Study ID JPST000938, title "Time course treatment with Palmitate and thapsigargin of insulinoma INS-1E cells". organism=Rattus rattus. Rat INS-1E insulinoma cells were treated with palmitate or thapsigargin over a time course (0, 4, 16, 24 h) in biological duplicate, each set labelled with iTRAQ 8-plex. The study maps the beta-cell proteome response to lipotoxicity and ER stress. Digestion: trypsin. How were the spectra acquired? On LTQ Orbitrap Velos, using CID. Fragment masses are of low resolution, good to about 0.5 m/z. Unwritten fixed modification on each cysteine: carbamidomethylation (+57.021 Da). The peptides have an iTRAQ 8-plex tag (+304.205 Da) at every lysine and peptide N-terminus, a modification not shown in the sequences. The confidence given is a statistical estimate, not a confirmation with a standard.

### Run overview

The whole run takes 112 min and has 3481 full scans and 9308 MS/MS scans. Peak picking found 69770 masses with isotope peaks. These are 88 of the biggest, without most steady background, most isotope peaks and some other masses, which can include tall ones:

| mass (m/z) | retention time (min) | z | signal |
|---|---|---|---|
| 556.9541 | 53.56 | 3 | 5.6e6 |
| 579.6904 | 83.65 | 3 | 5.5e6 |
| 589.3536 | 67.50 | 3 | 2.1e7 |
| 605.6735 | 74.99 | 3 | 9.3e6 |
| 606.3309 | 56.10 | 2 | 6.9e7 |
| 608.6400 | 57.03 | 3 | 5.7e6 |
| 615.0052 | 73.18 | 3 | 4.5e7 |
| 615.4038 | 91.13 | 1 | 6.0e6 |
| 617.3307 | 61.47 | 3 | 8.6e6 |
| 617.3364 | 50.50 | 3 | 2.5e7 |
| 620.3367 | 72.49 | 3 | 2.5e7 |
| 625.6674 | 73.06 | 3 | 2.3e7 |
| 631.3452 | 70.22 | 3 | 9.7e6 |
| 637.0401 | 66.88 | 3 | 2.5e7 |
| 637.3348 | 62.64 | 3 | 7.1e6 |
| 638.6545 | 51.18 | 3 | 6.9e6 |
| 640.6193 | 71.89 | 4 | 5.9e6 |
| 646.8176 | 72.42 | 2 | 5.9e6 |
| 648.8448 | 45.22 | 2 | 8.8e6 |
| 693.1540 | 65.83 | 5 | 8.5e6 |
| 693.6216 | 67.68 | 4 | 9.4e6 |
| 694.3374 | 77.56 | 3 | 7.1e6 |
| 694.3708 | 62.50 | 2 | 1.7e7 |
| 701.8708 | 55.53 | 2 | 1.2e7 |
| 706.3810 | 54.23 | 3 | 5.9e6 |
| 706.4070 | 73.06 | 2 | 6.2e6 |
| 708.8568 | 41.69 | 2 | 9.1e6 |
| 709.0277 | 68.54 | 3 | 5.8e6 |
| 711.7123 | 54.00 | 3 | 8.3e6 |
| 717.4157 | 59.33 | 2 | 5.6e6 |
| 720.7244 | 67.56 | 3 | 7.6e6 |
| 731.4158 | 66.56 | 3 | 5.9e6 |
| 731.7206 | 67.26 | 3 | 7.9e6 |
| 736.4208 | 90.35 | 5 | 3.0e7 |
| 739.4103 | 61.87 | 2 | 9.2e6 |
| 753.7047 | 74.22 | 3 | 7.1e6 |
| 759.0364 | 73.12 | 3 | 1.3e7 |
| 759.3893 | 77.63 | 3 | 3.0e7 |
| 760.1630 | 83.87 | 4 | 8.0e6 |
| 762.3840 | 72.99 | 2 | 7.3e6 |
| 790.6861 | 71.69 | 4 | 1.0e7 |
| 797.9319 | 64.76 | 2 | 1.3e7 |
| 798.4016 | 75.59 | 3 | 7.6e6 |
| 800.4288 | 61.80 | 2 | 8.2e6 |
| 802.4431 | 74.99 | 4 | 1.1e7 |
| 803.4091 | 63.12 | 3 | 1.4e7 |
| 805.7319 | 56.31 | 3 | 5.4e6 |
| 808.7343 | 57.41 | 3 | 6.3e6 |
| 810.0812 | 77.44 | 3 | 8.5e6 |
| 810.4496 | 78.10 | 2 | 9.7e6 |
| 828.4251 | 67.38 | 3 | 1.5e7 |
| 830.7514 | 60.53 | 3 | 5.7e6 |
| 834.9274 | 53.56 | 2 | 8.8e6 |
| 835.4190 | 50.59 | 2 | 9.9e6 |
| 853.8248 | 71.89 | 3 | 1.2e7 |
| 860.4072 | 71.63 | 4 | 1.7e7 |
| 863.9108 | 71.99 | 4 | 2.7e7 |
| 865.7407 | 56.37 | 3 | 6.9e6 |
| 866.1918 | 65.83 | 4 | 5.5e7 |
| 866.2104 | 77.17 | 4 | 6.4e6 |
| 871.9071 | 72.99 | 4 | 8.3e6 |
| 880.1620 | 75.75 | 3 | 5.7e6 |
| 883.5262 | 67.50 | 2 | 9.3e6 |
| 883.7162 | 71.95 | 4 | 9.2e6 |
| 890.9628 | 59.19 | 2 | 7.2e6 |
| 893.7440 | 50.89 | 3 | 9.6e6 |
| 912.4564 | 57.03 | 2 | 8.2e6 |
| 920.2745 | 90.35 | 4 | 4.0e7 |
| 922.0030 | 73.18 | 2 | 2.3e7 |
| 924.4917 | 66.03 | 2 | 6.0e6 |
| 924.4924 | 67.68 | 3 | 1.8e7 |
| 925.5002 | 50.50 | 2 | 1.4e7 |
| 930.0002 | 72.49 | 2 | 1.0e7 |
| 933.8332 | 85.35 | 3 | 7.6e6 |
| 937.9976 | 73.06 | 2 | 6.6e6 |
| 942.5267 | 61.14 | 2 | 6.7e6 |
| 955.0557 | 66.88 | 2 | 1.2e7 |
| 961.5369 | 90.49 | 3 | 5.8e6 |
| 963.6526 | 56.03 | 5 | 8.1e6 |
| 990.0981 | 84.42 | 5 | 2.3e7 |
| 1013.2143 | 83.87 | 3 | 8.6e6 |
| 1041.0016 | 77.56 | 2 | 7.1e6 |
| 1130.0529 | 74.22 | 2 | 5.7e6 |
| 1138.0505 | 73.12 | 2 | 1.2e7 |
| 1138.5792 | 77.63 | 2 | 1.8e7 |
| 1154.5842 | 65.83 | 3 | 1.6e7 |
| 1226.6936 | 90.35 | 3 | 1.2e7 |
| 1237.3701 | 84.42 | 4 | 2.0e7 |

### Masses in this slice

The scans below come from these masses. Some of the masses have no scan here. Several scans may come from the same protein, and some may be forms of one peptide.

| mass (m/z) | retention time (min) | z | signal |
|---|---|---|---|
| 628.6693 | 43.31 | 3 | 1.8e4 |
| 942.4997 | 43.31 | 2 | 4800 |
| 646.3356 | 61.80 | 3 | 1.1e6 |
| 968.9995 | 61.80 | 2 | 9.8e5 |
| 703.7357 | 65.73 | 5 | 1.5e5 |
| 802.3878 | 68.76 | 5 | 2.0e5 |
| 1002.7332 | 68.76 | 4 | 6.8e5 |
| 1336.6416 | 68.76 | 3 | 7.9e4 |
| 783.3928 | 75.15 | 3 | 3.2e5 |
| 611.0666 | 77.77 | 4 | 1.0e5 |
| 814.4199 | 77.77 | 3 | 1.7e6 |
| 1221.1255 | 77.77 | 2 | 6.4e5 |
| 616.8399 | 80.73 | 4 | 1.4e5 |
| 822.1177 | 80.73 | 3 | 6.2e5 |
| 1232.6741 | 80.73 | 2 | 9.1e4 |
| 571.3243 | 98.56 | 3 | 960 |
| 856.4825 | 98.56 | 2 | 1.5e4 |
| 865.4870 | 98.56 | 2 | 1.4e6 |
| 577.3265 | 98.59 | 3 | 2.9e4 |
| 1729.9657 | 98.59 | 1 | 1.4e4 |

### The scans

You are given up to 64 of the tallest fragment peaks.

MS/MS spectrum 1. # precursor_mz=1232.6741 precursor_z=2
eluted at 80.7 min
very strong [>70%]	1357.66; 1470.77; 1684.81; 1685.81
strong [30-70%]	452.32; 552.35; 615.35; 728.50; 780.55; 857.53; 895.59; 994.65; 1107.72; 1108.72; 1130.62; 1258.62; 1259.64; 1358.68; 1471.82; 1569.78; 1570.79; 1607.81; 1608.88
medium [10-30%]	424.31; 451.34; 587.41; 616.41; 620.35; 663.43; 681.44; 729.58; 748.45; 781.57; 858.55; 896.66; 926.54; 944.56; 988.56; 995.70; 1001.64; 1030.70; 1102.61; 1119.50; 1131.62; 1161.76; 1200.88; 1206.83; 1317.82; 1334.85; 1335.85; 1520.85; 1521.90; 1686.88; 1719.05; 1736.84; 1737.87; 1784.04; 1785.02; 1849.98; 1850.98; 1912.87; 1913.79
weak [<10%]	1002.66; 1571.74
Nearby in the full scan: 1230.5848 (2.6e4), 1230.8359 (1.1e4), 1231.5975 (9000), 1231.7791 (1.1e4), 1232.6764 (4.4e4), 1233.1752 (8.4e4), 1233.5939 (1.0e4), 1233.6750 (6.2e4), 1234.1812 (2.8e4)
Fragment assignments: 1684.81 [b12] | 1357.66 [b9] | 1470.77 [b10] | 1685.81 [b12 M+1] | 1569.78 [b11] | 780.55 [y4] | 857.53 [b4] | 1107.72 [y7] | 895.59 [y5] | 1607.81 [y12] | 1258.62 [b8] | 1570.79 [b11 M+1] | 1358.68 [b9 M+1] | 1471.82 [b10 M+1] | 452.32 [b1] | 1130.62 [b7] | 1608.88 [y12 M+1] | 615.35 [b2] | 728.50 [b3] | 994.65 [y6] | 1259.64 [b8 M+1] | 552.35 [y2] | 1108.72 [y7 M+1] | 944.56 [b5] | 1785.02 [b13 M+1] | 1131.62 [b7 M+1] | 1520.85 [y11] | 1736.84 [y13] | 1850.98 [y14 M+1] | 451.34 [y1] | 1784.04 [b13] | 681.44 [y3] | 1737.87 [y13 M+1] | 858.55 [b4 M+1] | 781.57 [y4 M+1] | 1913.79 [b14 M+1] | 1849.98 [y14] | 1521.90 [y11 M+1] | 896.66 [y5 M+1] | 995.70 [y6 M+1] | 1334.85 [y9] | 1912.87 [b14] | 1206.83 [y8] | 1317.82 [y9-NH3] | 926.54 [b5-H2O] | 616.41 [b2 M+1] | 1719.05 [y13-H2O] | 1102.61 [a7] | 729.58 [b3 M+1] | 424.31 [a1] | 587.41 [a2] | 1335.85 [y9 M+1] | 1001.64 [b6] | 663.43 [y3-H2O]
Possible peptides:
1. FYLESGEQVLVDVETK (near certain)
Protein: Small ribosomal subunit protein mS25 (Mrps25, Q4QR80, Rattus norvegicus)

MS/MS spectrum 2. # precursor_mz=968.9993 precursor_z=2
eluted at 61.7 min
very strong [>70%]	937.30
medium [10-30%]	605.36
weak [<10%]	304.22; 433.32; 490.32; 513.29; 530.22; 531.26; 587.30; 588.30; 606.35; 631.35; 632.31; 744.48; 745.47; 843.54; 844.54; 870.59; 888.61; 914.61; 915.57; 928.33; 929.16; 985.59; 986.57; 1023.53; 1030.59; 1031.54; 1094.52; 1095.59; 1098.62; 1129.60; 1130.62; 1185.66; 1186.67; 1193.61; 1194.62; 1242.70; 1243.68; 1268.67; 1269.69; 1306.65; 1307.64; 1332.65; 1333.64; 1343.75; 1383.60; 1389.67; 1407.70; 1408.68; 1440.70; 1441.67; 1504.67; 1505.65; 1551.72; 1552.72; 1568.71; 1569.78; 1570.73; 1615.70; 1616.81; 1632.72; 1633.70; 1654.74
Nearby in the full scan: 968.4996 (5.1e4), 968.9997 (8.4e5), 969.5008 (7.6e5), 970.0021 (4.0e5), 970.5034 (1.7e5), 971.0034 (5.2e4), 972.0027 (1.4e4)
Fragment assignments: 605.36 [b3] | 530.22 [y4] | 744.48 [y6] | 631.35 [y5] | 914.61 [y8] | 843.54 [y7] | 985.59 [y9] | 1193.61 [b9] | 915.57 [y8 M+1] | 1306.65 [b10] | 1094.52 [b8] | 1332.65 [y12] | 1633.70 [b13] | 304.22 [y2] | 1023.53 [b7] | 745.47 [y6 M+1] | 1194.62 [b9 M+1] | 1333.64 [y12 M+1] | 1185.66 [y11] | 1407.70 [b11] | 632.31 [y5 M+1] | 531.26 [y4 M+1] | 606.35 [b3 M+1] | 986.57 [y9 M+1] | 1408.68 [b11 M+1] | 844.54 [y7 M+1] | 1307.64 [b10 M+1] | 1095.59 [b8 M+1] | 1186.67 [y11 M+1]
Possible peptides:
1. QGDM[Oxidation]SLAAVLTPEER (near certain)
Protein: RCG25289 (Epm2aip1, A6I3J2, Rattus norvegicus)

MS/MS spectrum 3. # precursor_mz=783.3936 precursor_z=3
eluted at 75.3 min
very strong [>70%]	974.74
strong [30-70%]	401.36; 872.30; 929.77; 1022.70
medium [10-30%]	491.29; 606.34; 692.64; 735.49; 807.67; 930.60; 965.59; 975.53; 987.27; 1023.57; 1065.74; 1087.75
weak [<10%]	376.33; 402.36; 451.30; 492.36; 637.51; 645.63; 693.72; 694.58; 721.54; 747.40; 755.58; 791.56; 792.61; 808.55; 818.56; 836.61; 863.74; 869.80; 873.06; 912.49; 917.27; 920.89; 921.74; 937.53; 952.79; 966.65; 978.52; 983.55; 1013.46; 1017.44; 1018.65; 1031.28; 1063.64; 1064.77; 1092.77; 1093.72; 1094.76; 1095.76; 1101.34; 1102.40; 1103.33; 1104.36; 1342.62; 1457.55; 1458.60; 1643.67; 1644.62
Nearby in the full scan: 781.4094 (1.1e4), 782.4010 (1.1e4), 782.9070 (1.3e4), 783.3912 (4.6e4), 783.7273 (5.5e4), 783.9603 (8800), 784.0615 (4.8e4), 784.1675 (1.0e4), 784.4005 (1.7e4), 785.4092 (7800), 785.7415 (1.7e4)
Fragment assignments: 974.74 [b14²⁺] | 401.36 [y3] | 929.77 [y15²⁺] | 872.30 [y14²⁺] | 606.34 [b3] | 987.27 [y16²⁺] | 692.64 [y11²⁺ or b10-H2O²⁺] | 491.29 [b2] | 965.59 [b6] | 807.67 [y13²⁺] | 735.49 [b4] | 1087.75 [b16²⁺] | 402.36 [y3 M+1] | 376.33 [b1] | 791.56 [y6] | 937.53 [a6] | 1031.28 [b15²⁺] | 917.27 [b13²⁺] | 836.61 [b5] | 966.65 [b6 M+1] | 818.56 [b5-H2O] | 792.61 [y6 M+1] | 492.36 [b2 M+1]
Possible peptides:
1. ADDETETTFSRFQDLLR (near certain)
Protein: Helicase with zinc finger (Helz, A0A8I6AMR5, Rattus norvegicus)

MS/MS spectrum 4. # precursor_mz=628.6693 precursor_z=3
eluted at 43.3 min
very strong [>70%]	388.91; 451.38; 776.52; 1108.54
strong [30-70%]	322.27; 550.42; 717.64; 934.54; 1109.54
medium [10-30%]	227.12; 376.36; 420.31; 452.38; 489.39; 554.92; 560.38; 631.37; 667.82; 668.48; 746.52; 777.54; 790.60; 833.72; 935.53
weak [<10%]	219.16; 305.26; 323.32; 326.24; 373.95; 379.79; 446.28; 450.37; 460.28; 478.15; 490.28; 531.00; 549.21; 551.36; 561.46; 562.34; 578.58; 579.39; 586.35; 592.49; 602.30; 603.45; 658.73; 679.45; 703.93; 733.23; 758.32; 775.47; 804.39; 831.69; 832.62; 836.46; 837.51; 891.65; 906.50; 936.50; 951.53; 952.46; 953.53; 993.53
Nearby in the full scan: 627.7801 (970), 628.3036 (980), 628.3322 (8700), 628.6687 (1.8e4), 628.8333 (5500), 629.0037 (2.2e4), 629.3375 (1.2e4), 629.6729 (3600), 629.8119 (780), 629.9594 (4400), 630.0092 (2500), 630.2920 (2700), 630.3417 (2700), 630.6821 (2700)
Fragment assignments: 388.91 [y4²⁺] | 451.38 [y1] | 1108.54 [b8] | 776.52 [y4] | 550.42 [y2] | 717.64 [b11²⁺] | 1109.54 [b8 M+1] | 489.39 [b2] | 560.38 [b3] | 777.54 [y4 M+1] | 376.36 [b1] | 554.92 [b8²⁺] | 631.37 [b4] | 667.82 [b10²⁺] | 452.38 [y1 M+1] | 746.52 [b5] | 446.28 [y5²⁺] | 679.45 [y3] | 906.50 [b6] | 891.65 [y5] | 551.36 [y2 M+1] | 993.53 [b7] | 561.46 [b3 M+1] | 490.28 [b2 M+1]
Possible peptides:
1. ALAADCSDPEVK (near certain)
Protein: Armadillo repeat containing, X-linked 4 (Armcx4, A0A8I5ZMH4, Rattus norvegicus)

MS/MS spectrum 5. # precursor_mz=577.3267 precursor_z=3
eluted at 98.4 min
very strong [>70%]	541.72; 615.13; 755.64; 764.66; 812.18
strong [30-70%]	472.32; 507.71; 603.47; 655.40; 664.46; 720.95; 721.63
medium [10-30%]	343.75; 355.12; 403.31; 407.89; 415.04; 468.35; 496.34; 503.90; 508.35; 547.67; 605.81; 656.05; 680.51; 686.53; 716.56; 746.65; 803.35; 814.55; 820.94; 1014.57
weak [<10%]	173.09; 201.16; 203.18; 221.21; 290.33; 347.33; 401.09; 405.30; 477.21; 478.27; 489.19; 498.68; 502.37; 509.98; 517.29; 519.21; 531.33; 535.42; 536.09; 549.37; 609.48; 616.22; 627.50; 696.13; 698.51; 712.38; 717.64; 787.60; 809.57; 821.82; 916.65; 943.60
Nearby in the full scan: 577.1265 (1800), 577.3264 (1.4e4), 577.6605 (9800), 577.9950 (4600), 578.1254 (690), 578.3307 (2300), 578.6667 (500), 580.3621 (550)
Fragment assignments: 755.64 [b11-H2O²⁺] | 812.18 [b12-H2O²⁺] | 615.13 [b8²⁺] | 764.66 [b11²⁺] | 507.71 [b6²⁺] | 472.32 [b5²⁺] | 655.40 [b9-H2O²⁺] | 720.95 [b10²⁺] | 664.46 [b9²⁺] | 603.47 [y6] | 686.53 [b3] | 468.35 [b1] | 716.56 [y7] | 1014.57 [b6] | 343.75 [b3²⁺] | 820.94 [b12²⁺] | 403.31 [y4] | 814.55 [b4] | 502.37 [y5] | 787.60 [y8] | 943.60 [b5] | 916.65 [y9] | 203.18 [y2] | 717.64 [y7 M+1] | 698.51 [y7-H2O] | 290.33 [y3] | 549.37 [y11-H2O²⁺]
Possible peptides:
1. YFAQEALTVLSLA (near certain)
Protein: a variant or close relative of Serine/threonine-protein phosphatase 2A 65 kDa regulatory subunit A beta isoform (Ppp2r1b, Q4QQT4, Rattus norvegicus)

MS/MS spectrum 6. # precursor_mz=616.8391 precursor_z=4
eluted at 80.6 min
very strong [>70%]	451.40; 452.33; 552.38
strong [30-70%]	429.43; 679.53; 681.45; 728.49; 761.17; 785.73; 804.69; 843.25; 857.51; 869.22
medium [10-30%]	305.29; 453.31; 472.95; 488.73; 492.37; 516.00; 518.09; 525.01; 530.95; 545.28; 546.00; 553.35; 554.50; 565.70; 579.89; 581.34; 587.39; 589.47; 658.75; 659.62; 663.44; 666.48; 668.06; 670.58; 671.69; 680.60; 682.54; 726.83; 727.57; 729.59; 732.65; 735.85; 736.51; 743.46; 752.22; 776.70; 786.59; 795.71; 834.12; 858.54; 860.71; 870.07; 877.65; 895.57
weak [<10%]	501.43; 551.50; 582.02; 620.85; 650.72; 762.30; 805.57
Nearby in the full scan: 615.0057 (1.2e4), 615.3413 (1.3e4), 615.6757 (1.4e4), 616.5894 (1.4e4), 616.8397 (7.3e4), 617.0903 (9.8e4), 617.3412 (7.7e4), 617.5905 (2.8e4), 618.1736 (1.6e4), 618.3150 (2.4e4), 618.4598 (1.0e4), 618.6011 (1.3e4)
The same neutral mass as scan 1, in a different charge state and at about the same time. Shared peaks include that scan's b3, b4, y1, y2, y3 and y5.
Fragment assignments: 451.40 [y1] | 552.38 [y2] | 679.53 [b9²⁺] | 681.45 [y3] | 804.69 [y12²⁺] | 728.49 [b3] | 869.22 [y13²⁺] | 761.17 [y11²⁺] | 785.73 [b11²⁺] | 843.25 [b12²⁺] | 857.51 [b4] | 663.44 [y3-H2O] | 587.39 [a2] | 553.35 [y2 M+1] | 729.59 [b3 M+1] | 858.54 [b4 M+1] | 668.06 [y9²⁺] | 895.57 [y5] | 732.65 [y10²⁺] | 682.54 [y3 M+1]
Possible peptides:
1. FYLESGEQVLVDVETK (near certain)
Protein: Small ribosomal subunit protein mS25 (Mrps25, Q4QR80, Rattus norvegicus)

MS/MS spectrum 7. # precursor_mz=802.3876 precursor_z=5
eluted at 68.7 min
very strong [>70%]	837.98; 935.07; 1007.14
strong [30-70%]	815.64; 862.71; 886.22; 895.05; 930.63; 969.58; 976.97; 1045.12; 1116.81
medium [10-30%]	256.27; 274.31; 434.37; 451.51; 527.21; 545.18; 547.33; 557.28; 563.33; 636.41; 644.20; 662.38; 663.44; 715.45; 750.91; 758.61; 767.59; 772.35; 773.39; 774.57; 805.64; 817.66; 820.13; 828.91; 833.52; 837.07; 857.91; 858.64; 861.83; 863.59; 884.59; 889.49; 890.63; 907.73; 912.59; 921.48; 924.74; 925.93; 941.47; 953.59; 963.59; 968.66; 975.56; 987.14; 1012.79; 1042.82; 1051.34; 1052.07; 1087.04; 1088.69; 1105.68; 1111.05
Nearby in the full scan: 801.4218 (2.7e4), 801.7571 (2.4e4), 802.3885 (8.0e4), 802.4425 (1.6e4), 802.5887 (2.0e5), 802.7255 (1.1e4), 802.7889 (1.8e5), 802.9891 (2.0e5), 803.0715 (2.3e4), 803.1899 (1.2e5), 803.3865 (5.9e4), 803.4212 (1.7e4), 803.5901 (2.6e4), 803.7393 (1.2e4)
Fragment assignments: 930.63 [b23³⁺] | 547.33 [b2] | 889.49 [b6] | 662.38 [y6] | 434.37 [b1 or y4] | 545.18 [y5-H2O] | 274.31 [y3 or b2²⁺] | 563.33 [y5]
Possible peptides:
1. EILGTAQSVGCNVDGRHPHDIIDDINSGAVECPAS (very likely)
Protein: Large ribosomal subunit protein uL11 (Rpl12, P23358, Rattus norvegicus)

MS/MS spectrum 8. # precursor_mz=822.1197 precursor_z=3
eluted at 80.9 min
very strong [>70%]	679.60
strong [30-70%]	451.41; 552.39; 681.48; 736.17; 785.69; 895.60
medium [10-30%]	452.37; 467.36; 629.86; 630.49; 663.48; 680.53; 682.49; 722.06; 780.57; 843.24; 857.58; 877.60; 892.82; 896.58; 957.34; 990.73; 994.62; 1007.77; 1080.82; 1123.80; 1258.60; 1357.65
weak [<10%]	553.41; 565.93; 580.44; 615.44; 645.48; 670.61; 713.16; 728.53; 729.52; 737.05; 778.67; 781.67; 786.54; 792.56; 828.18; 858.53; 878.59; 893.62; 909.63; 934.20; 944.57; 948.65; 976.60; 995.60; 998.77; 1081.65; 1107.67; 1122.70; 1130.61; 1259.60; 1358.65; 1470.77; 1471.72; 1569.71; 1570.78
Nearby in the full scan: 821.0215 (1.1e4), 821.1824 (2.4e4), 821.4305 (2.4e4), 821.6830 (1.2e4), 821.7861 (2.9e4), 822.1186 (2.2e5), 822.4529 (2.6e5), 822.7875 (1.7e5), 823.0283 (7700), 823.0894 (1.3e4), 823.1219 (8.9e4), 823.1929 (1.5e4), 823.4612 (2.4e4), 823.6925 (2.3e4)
The same neutral mass as scan 1, in a different charge state and at about the same time. Recurring here: that scan's b10, y1, y2, y3, y4, y5, y6 and y7.
Fragment assignments: 679.60 [b9²⁺] | 736.17 [b10²⁺] | 681.48 [y3] | 785.69 [b11²⁺] | 895.60 [y5] | 552.39 [y2] | 451.41 [y1] | 843.24 [b12²⁺] | 1007.77 [b15²⁺] | 892.82 [b13²⁺] | 994.62 [y6] | 896.58 [y5 M+1] | 1357.65 [b9] | 780.57 [y4] | 682.49 [y3 M+1] | 1258.60 [b8] | 857.58 [b4] | 663.48 [y3-H2O] | 877.60 [y5-H2O] | 957.34 [b14²⁺] | 629.86 [b8²⁺] | 1358.65 [b9 M+1] | 1107.67 [y7] | 615.44 [b2] | 995.60 [y6 M+1] | 728.53 [b3] | 565.93 [b7²⁺] | 1470.77 [b10] | 781.67 [y4 M+1] | 944.57 [b5] | 553.41 [y2 M+1] | 1259.60 [b8 M+1] | 1471.72 [b10 M+1] | 1130.61 [b7] | 976.60 [y6-H2O] | 858.53 [b4 M+1] | 670.61 [b9-H2O²⁺]
Possible peptides:
1. FYLESGEQVLVDVETK (near certain)
Protein: Small ribosomal subunit protein mS25 (Mrps25, Q4QR80, Rattus norvegicus)

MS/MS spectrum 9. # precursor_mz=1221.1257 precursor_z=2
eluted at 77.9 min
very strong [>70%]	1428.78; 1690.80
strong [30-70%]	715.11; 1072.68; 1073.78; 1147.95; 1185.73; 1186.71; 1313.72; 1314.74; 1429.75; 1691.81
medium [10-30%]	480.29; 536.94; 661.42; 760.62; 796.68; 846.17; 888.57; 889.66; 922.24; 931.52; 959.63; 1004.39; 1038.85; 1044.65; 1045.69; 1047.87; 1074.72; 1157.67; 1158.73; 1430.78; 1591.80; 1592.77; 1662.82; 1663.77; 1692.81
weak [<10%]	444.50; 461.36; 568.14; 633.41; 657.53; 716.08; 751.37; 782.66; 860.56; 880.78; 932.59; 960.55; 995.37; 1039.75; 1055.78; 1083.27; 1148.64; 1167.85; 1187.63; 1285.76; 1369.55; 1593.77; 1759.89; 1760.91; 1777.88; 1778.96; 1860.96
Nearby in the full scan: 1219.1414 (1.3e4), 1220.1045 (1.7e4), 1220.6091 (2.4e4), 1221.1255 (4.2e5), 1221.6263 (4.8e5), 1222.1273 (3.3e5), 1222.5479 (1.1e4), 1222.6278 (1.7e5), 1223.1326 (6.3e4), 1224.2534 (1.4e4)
Fragment assignments: 1428.78 [b10] | 1690.80 [b12] | 1072.68 [b7] | 1185.73 [b8] | 1429.75 [b10 M+1] | 1691.81 [b12 M+1] | 1313.72 [b9] | 715.11 [b10²⁺] | 1073.78 [b7 M+1] | 1186.71 [b8 M+1] | 1147.95 [b18²⁺] | 1314.74 [b9 M+1] | 1591.80 [b11] | 1044.65 [a7] | 796.68 [b11²⁺] | 888.57 [b5] | 661.42 [b3] | 846.17 [b12²⁺] | 931.52 [a6] | 1592.77 [b11 M+1] | 959.63 [b6] | 1157.67 [a8] | 889.66 [b5 M+1] | 760.62 [b4] | 657.53 [b9²⁺] | 1285.76 [a9] | 1759.89 [b13-H2O] | 960.55 [b6 M+1] | 1778.96 [b13 M+1] | 1167.85 [b8-H2O] | 1083.27 [b17²⁺] | 1777.88 [b13] | 461.36 [b1] | 751.37 [y7] | 860.56 [a5] | 1055.78 [b7-NH3] | 1860.96 [b14-H2O] | 1369.55 [y12] | 633.41 [a3]
Possible peptides:
1. RAEVQALLQDYVSTQSAEE (near certain)
Protein: Alanyl-tRNA editing protein Aarsd1 (Aarsd1, Q5XI97, Rattus norvegicus)

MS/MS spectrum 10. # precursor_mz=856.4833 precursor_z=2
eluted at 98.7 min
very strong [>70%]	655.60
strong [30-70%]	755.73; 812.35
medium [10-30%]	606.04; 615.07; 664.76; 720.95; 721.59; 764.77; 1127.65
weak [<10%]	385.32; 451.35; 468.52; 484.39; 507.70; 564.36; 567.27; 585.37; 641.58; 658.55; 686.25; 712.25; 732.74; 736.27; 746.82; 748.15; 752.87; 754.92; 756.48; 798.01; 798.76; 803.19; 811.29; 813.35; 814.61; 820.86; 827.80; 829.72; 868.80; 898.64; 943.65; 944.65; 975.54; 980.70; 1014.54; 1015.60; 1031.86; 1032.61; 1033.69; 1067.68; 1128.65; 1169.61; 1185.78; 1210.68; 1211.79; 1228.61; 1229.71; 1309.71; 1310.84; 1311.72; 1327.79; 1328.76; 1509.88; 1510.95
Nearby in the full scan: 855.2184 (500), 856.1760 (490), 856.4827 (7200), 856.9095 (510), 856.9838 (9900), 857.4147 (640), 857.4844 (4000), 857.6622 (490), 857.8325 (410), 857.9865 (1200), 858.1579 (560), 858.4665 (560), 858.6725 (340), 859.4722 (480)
Relative to scan 5, this peptide measures about 18.01 Da lighter. Recurring here: scan 5's b6. Shifted by that mass: scan 5's y4 to 385.32, y5 to 484.39, y6 to 585.37, y9 to 898.64.
Fragment assignments: 1127.65 [b7] | 1210.68 [b8-H2O] | 1211.79 [b8-H2O M+1] | 1228.61 [b8] | 1309.71 [b9-H2O] | 1128.65 [b7 M+1] | 585.37 [y6] | 1014.54 [b6] | 385.32 [y4] | 1327.79 [b9] | 567.27 [y6-H2O] | 898.64 [y9] | 1015.60 [b6 M+1] | 484.39 [y5] | 1509.88 [b11]
Possible peptides:
1. YFAQEALTVLS[Dehydrated]LA (very likely)
Protein: a variant or close relative of Serine/threonine-protein phosphatase 2A 65 kDa regulatory subunit A beta isoform (Ppp2r1b, Q4QQT4, Rattus norvegicus)

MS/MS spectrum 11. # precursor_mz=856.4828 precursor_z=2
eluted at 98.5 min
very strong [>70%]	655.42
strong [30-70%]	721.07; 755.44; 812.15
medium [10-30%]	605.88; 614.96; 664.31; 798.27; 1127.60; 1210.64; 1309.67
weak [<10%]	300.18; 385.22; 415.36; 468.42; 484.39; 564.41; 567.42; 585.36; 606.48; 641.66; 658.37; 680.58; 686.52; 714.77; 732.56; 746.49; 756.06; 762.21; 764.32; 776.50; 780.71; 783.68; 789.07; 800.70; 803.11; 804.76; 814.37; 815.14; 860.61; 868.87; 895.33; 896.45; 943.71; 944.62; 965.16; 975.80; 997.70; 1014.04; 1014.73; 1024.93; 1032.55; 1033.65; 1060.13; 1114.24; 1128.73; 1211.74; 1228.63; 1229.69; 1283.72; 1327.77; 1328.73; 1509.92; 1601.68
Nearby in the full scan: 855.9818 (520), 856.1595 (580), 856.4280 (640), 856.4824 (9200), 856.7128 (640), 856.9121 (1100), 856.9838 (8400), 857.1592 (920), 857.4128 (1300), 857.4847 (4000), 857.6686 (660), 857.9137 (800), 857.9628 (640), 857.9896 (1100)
The same precursor as scan 10 and at about the same time. The peaks in common include that scan's b7, b8, b9, b11, y4, y5 and y6.
Fragment assignments: 1127.60 [b7] | 1309.67 [b9-H2O] | 1210.64 [b8-H2O] | 1228.63 [b8] | 814.37 [b4] | 1327.77 [b9] | 1328.73 [b9 M+1] | 567.42 [y6-H2O] | 658.37 [a3] | 468.42 [b1] | 385.22 [y4] | 1128.73 [b7 M+1] | 1229.69 [b8 M+1] | 484.39 [y5] | 1509.92 [b11] | 686.52 [b3] | 585.36 [y6]
Possible peptides:
1. YFAQEALTVLS[Dehydrated]LA (very likely)
Protein: a variant or close relative of Serine/threonine-protein phosphatase 2A 65 kDa regulatory subunit A beta isoform (Ppp2r1b, Q4QQT4, Rattus norvegicus)

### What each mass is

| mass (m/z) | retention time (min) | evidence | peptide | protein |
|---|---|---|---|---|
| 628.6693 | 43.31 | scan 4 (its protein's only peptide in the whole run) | ALAADCSDPEVK | Armcx4 (rests on one peptide) |
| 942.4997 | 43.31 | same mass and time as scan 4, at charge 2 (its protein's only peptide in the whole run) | ALAADCSDPEVK | Armcx4 (rests on one peptide) |
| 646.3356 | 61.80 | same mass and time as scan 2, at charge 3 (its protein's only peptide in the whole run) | QGDM[Oxidation]SLAAVLTPEER | Epm2aip1 (rests on one peptide) |
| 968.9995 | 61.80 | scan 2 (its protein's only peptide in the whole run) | QGDM[Oxidation]SLAAVLTPEER | Epm2aip1 (rests on one peptide) |
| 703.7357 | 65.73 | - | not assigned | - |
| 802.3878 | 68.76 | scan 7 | EILGTAQSVGCNVDGRHPHDIIDDINSGAVECPAS | Rpl12 |
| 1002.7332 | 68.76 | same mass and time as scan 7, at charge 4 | EILGTAQSVGCNVDGRHPHDIIDDINSGAVECPAS | Rpl12 |
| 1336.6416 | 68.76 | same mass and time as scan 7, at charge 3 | EILGTAQSVGCNVDGRHPHDIIDDINSGAVECPAS | Rpl12 |
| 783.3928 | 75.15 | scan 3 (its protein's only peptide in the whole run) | ADDETETTFSRFQDLLR | Helz (rests on one peptide) |
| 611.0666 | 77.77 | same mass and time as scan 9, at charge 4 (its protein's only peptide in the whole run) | RAEVQALLQDYVSTQSAEE | Aarsd1 (rests on one peptide) |
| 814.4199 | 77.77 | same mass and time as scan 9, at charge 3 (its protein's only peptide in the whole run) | RAEVQALLQDYVSTQSAEE | Aarsd1 (rests on one peptide) |
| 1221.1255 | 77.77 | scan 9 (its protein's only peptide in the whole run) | RAEVQALLQDYVSTQSAEE | Aarsd1 (rests on one peptide) |
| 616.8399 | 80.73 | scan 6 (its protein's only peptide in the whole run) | FYLESGEQVLVDVETK | Mrps25 (rests on one peptide) |
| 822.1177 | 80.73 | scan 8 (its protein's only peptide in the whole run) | FYLESGEQVLVDVETK | Mrps25 (rests on one peptide) |
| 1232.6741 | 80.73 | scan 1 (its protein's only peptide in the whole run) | FYLESGEQVLVDVETK | Mrps25 (rests on one peptide) |
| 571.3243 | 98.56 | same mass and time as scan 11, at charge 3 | YFAQEALTVLS[Dehydrated]LA | a variant or close relative of Ppp2r1b |
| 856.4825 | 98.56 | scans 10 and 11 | YFAQEALTVLS[Dehydrated]LA | a variant or close relative of Ppp2r1b |
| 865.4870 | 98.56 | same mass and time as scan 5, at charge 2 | YFAQEALTVLSLA | a variant or close relative of Ppp2r1b |
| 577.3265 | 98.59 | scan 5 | YFAQEALTVLSLA | a variant or close relative of Ppp2r1b |
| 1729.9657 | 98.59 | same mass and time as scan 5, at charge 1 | YFAQEALTVLSLA | a variant or close relative of Ppp2r1b |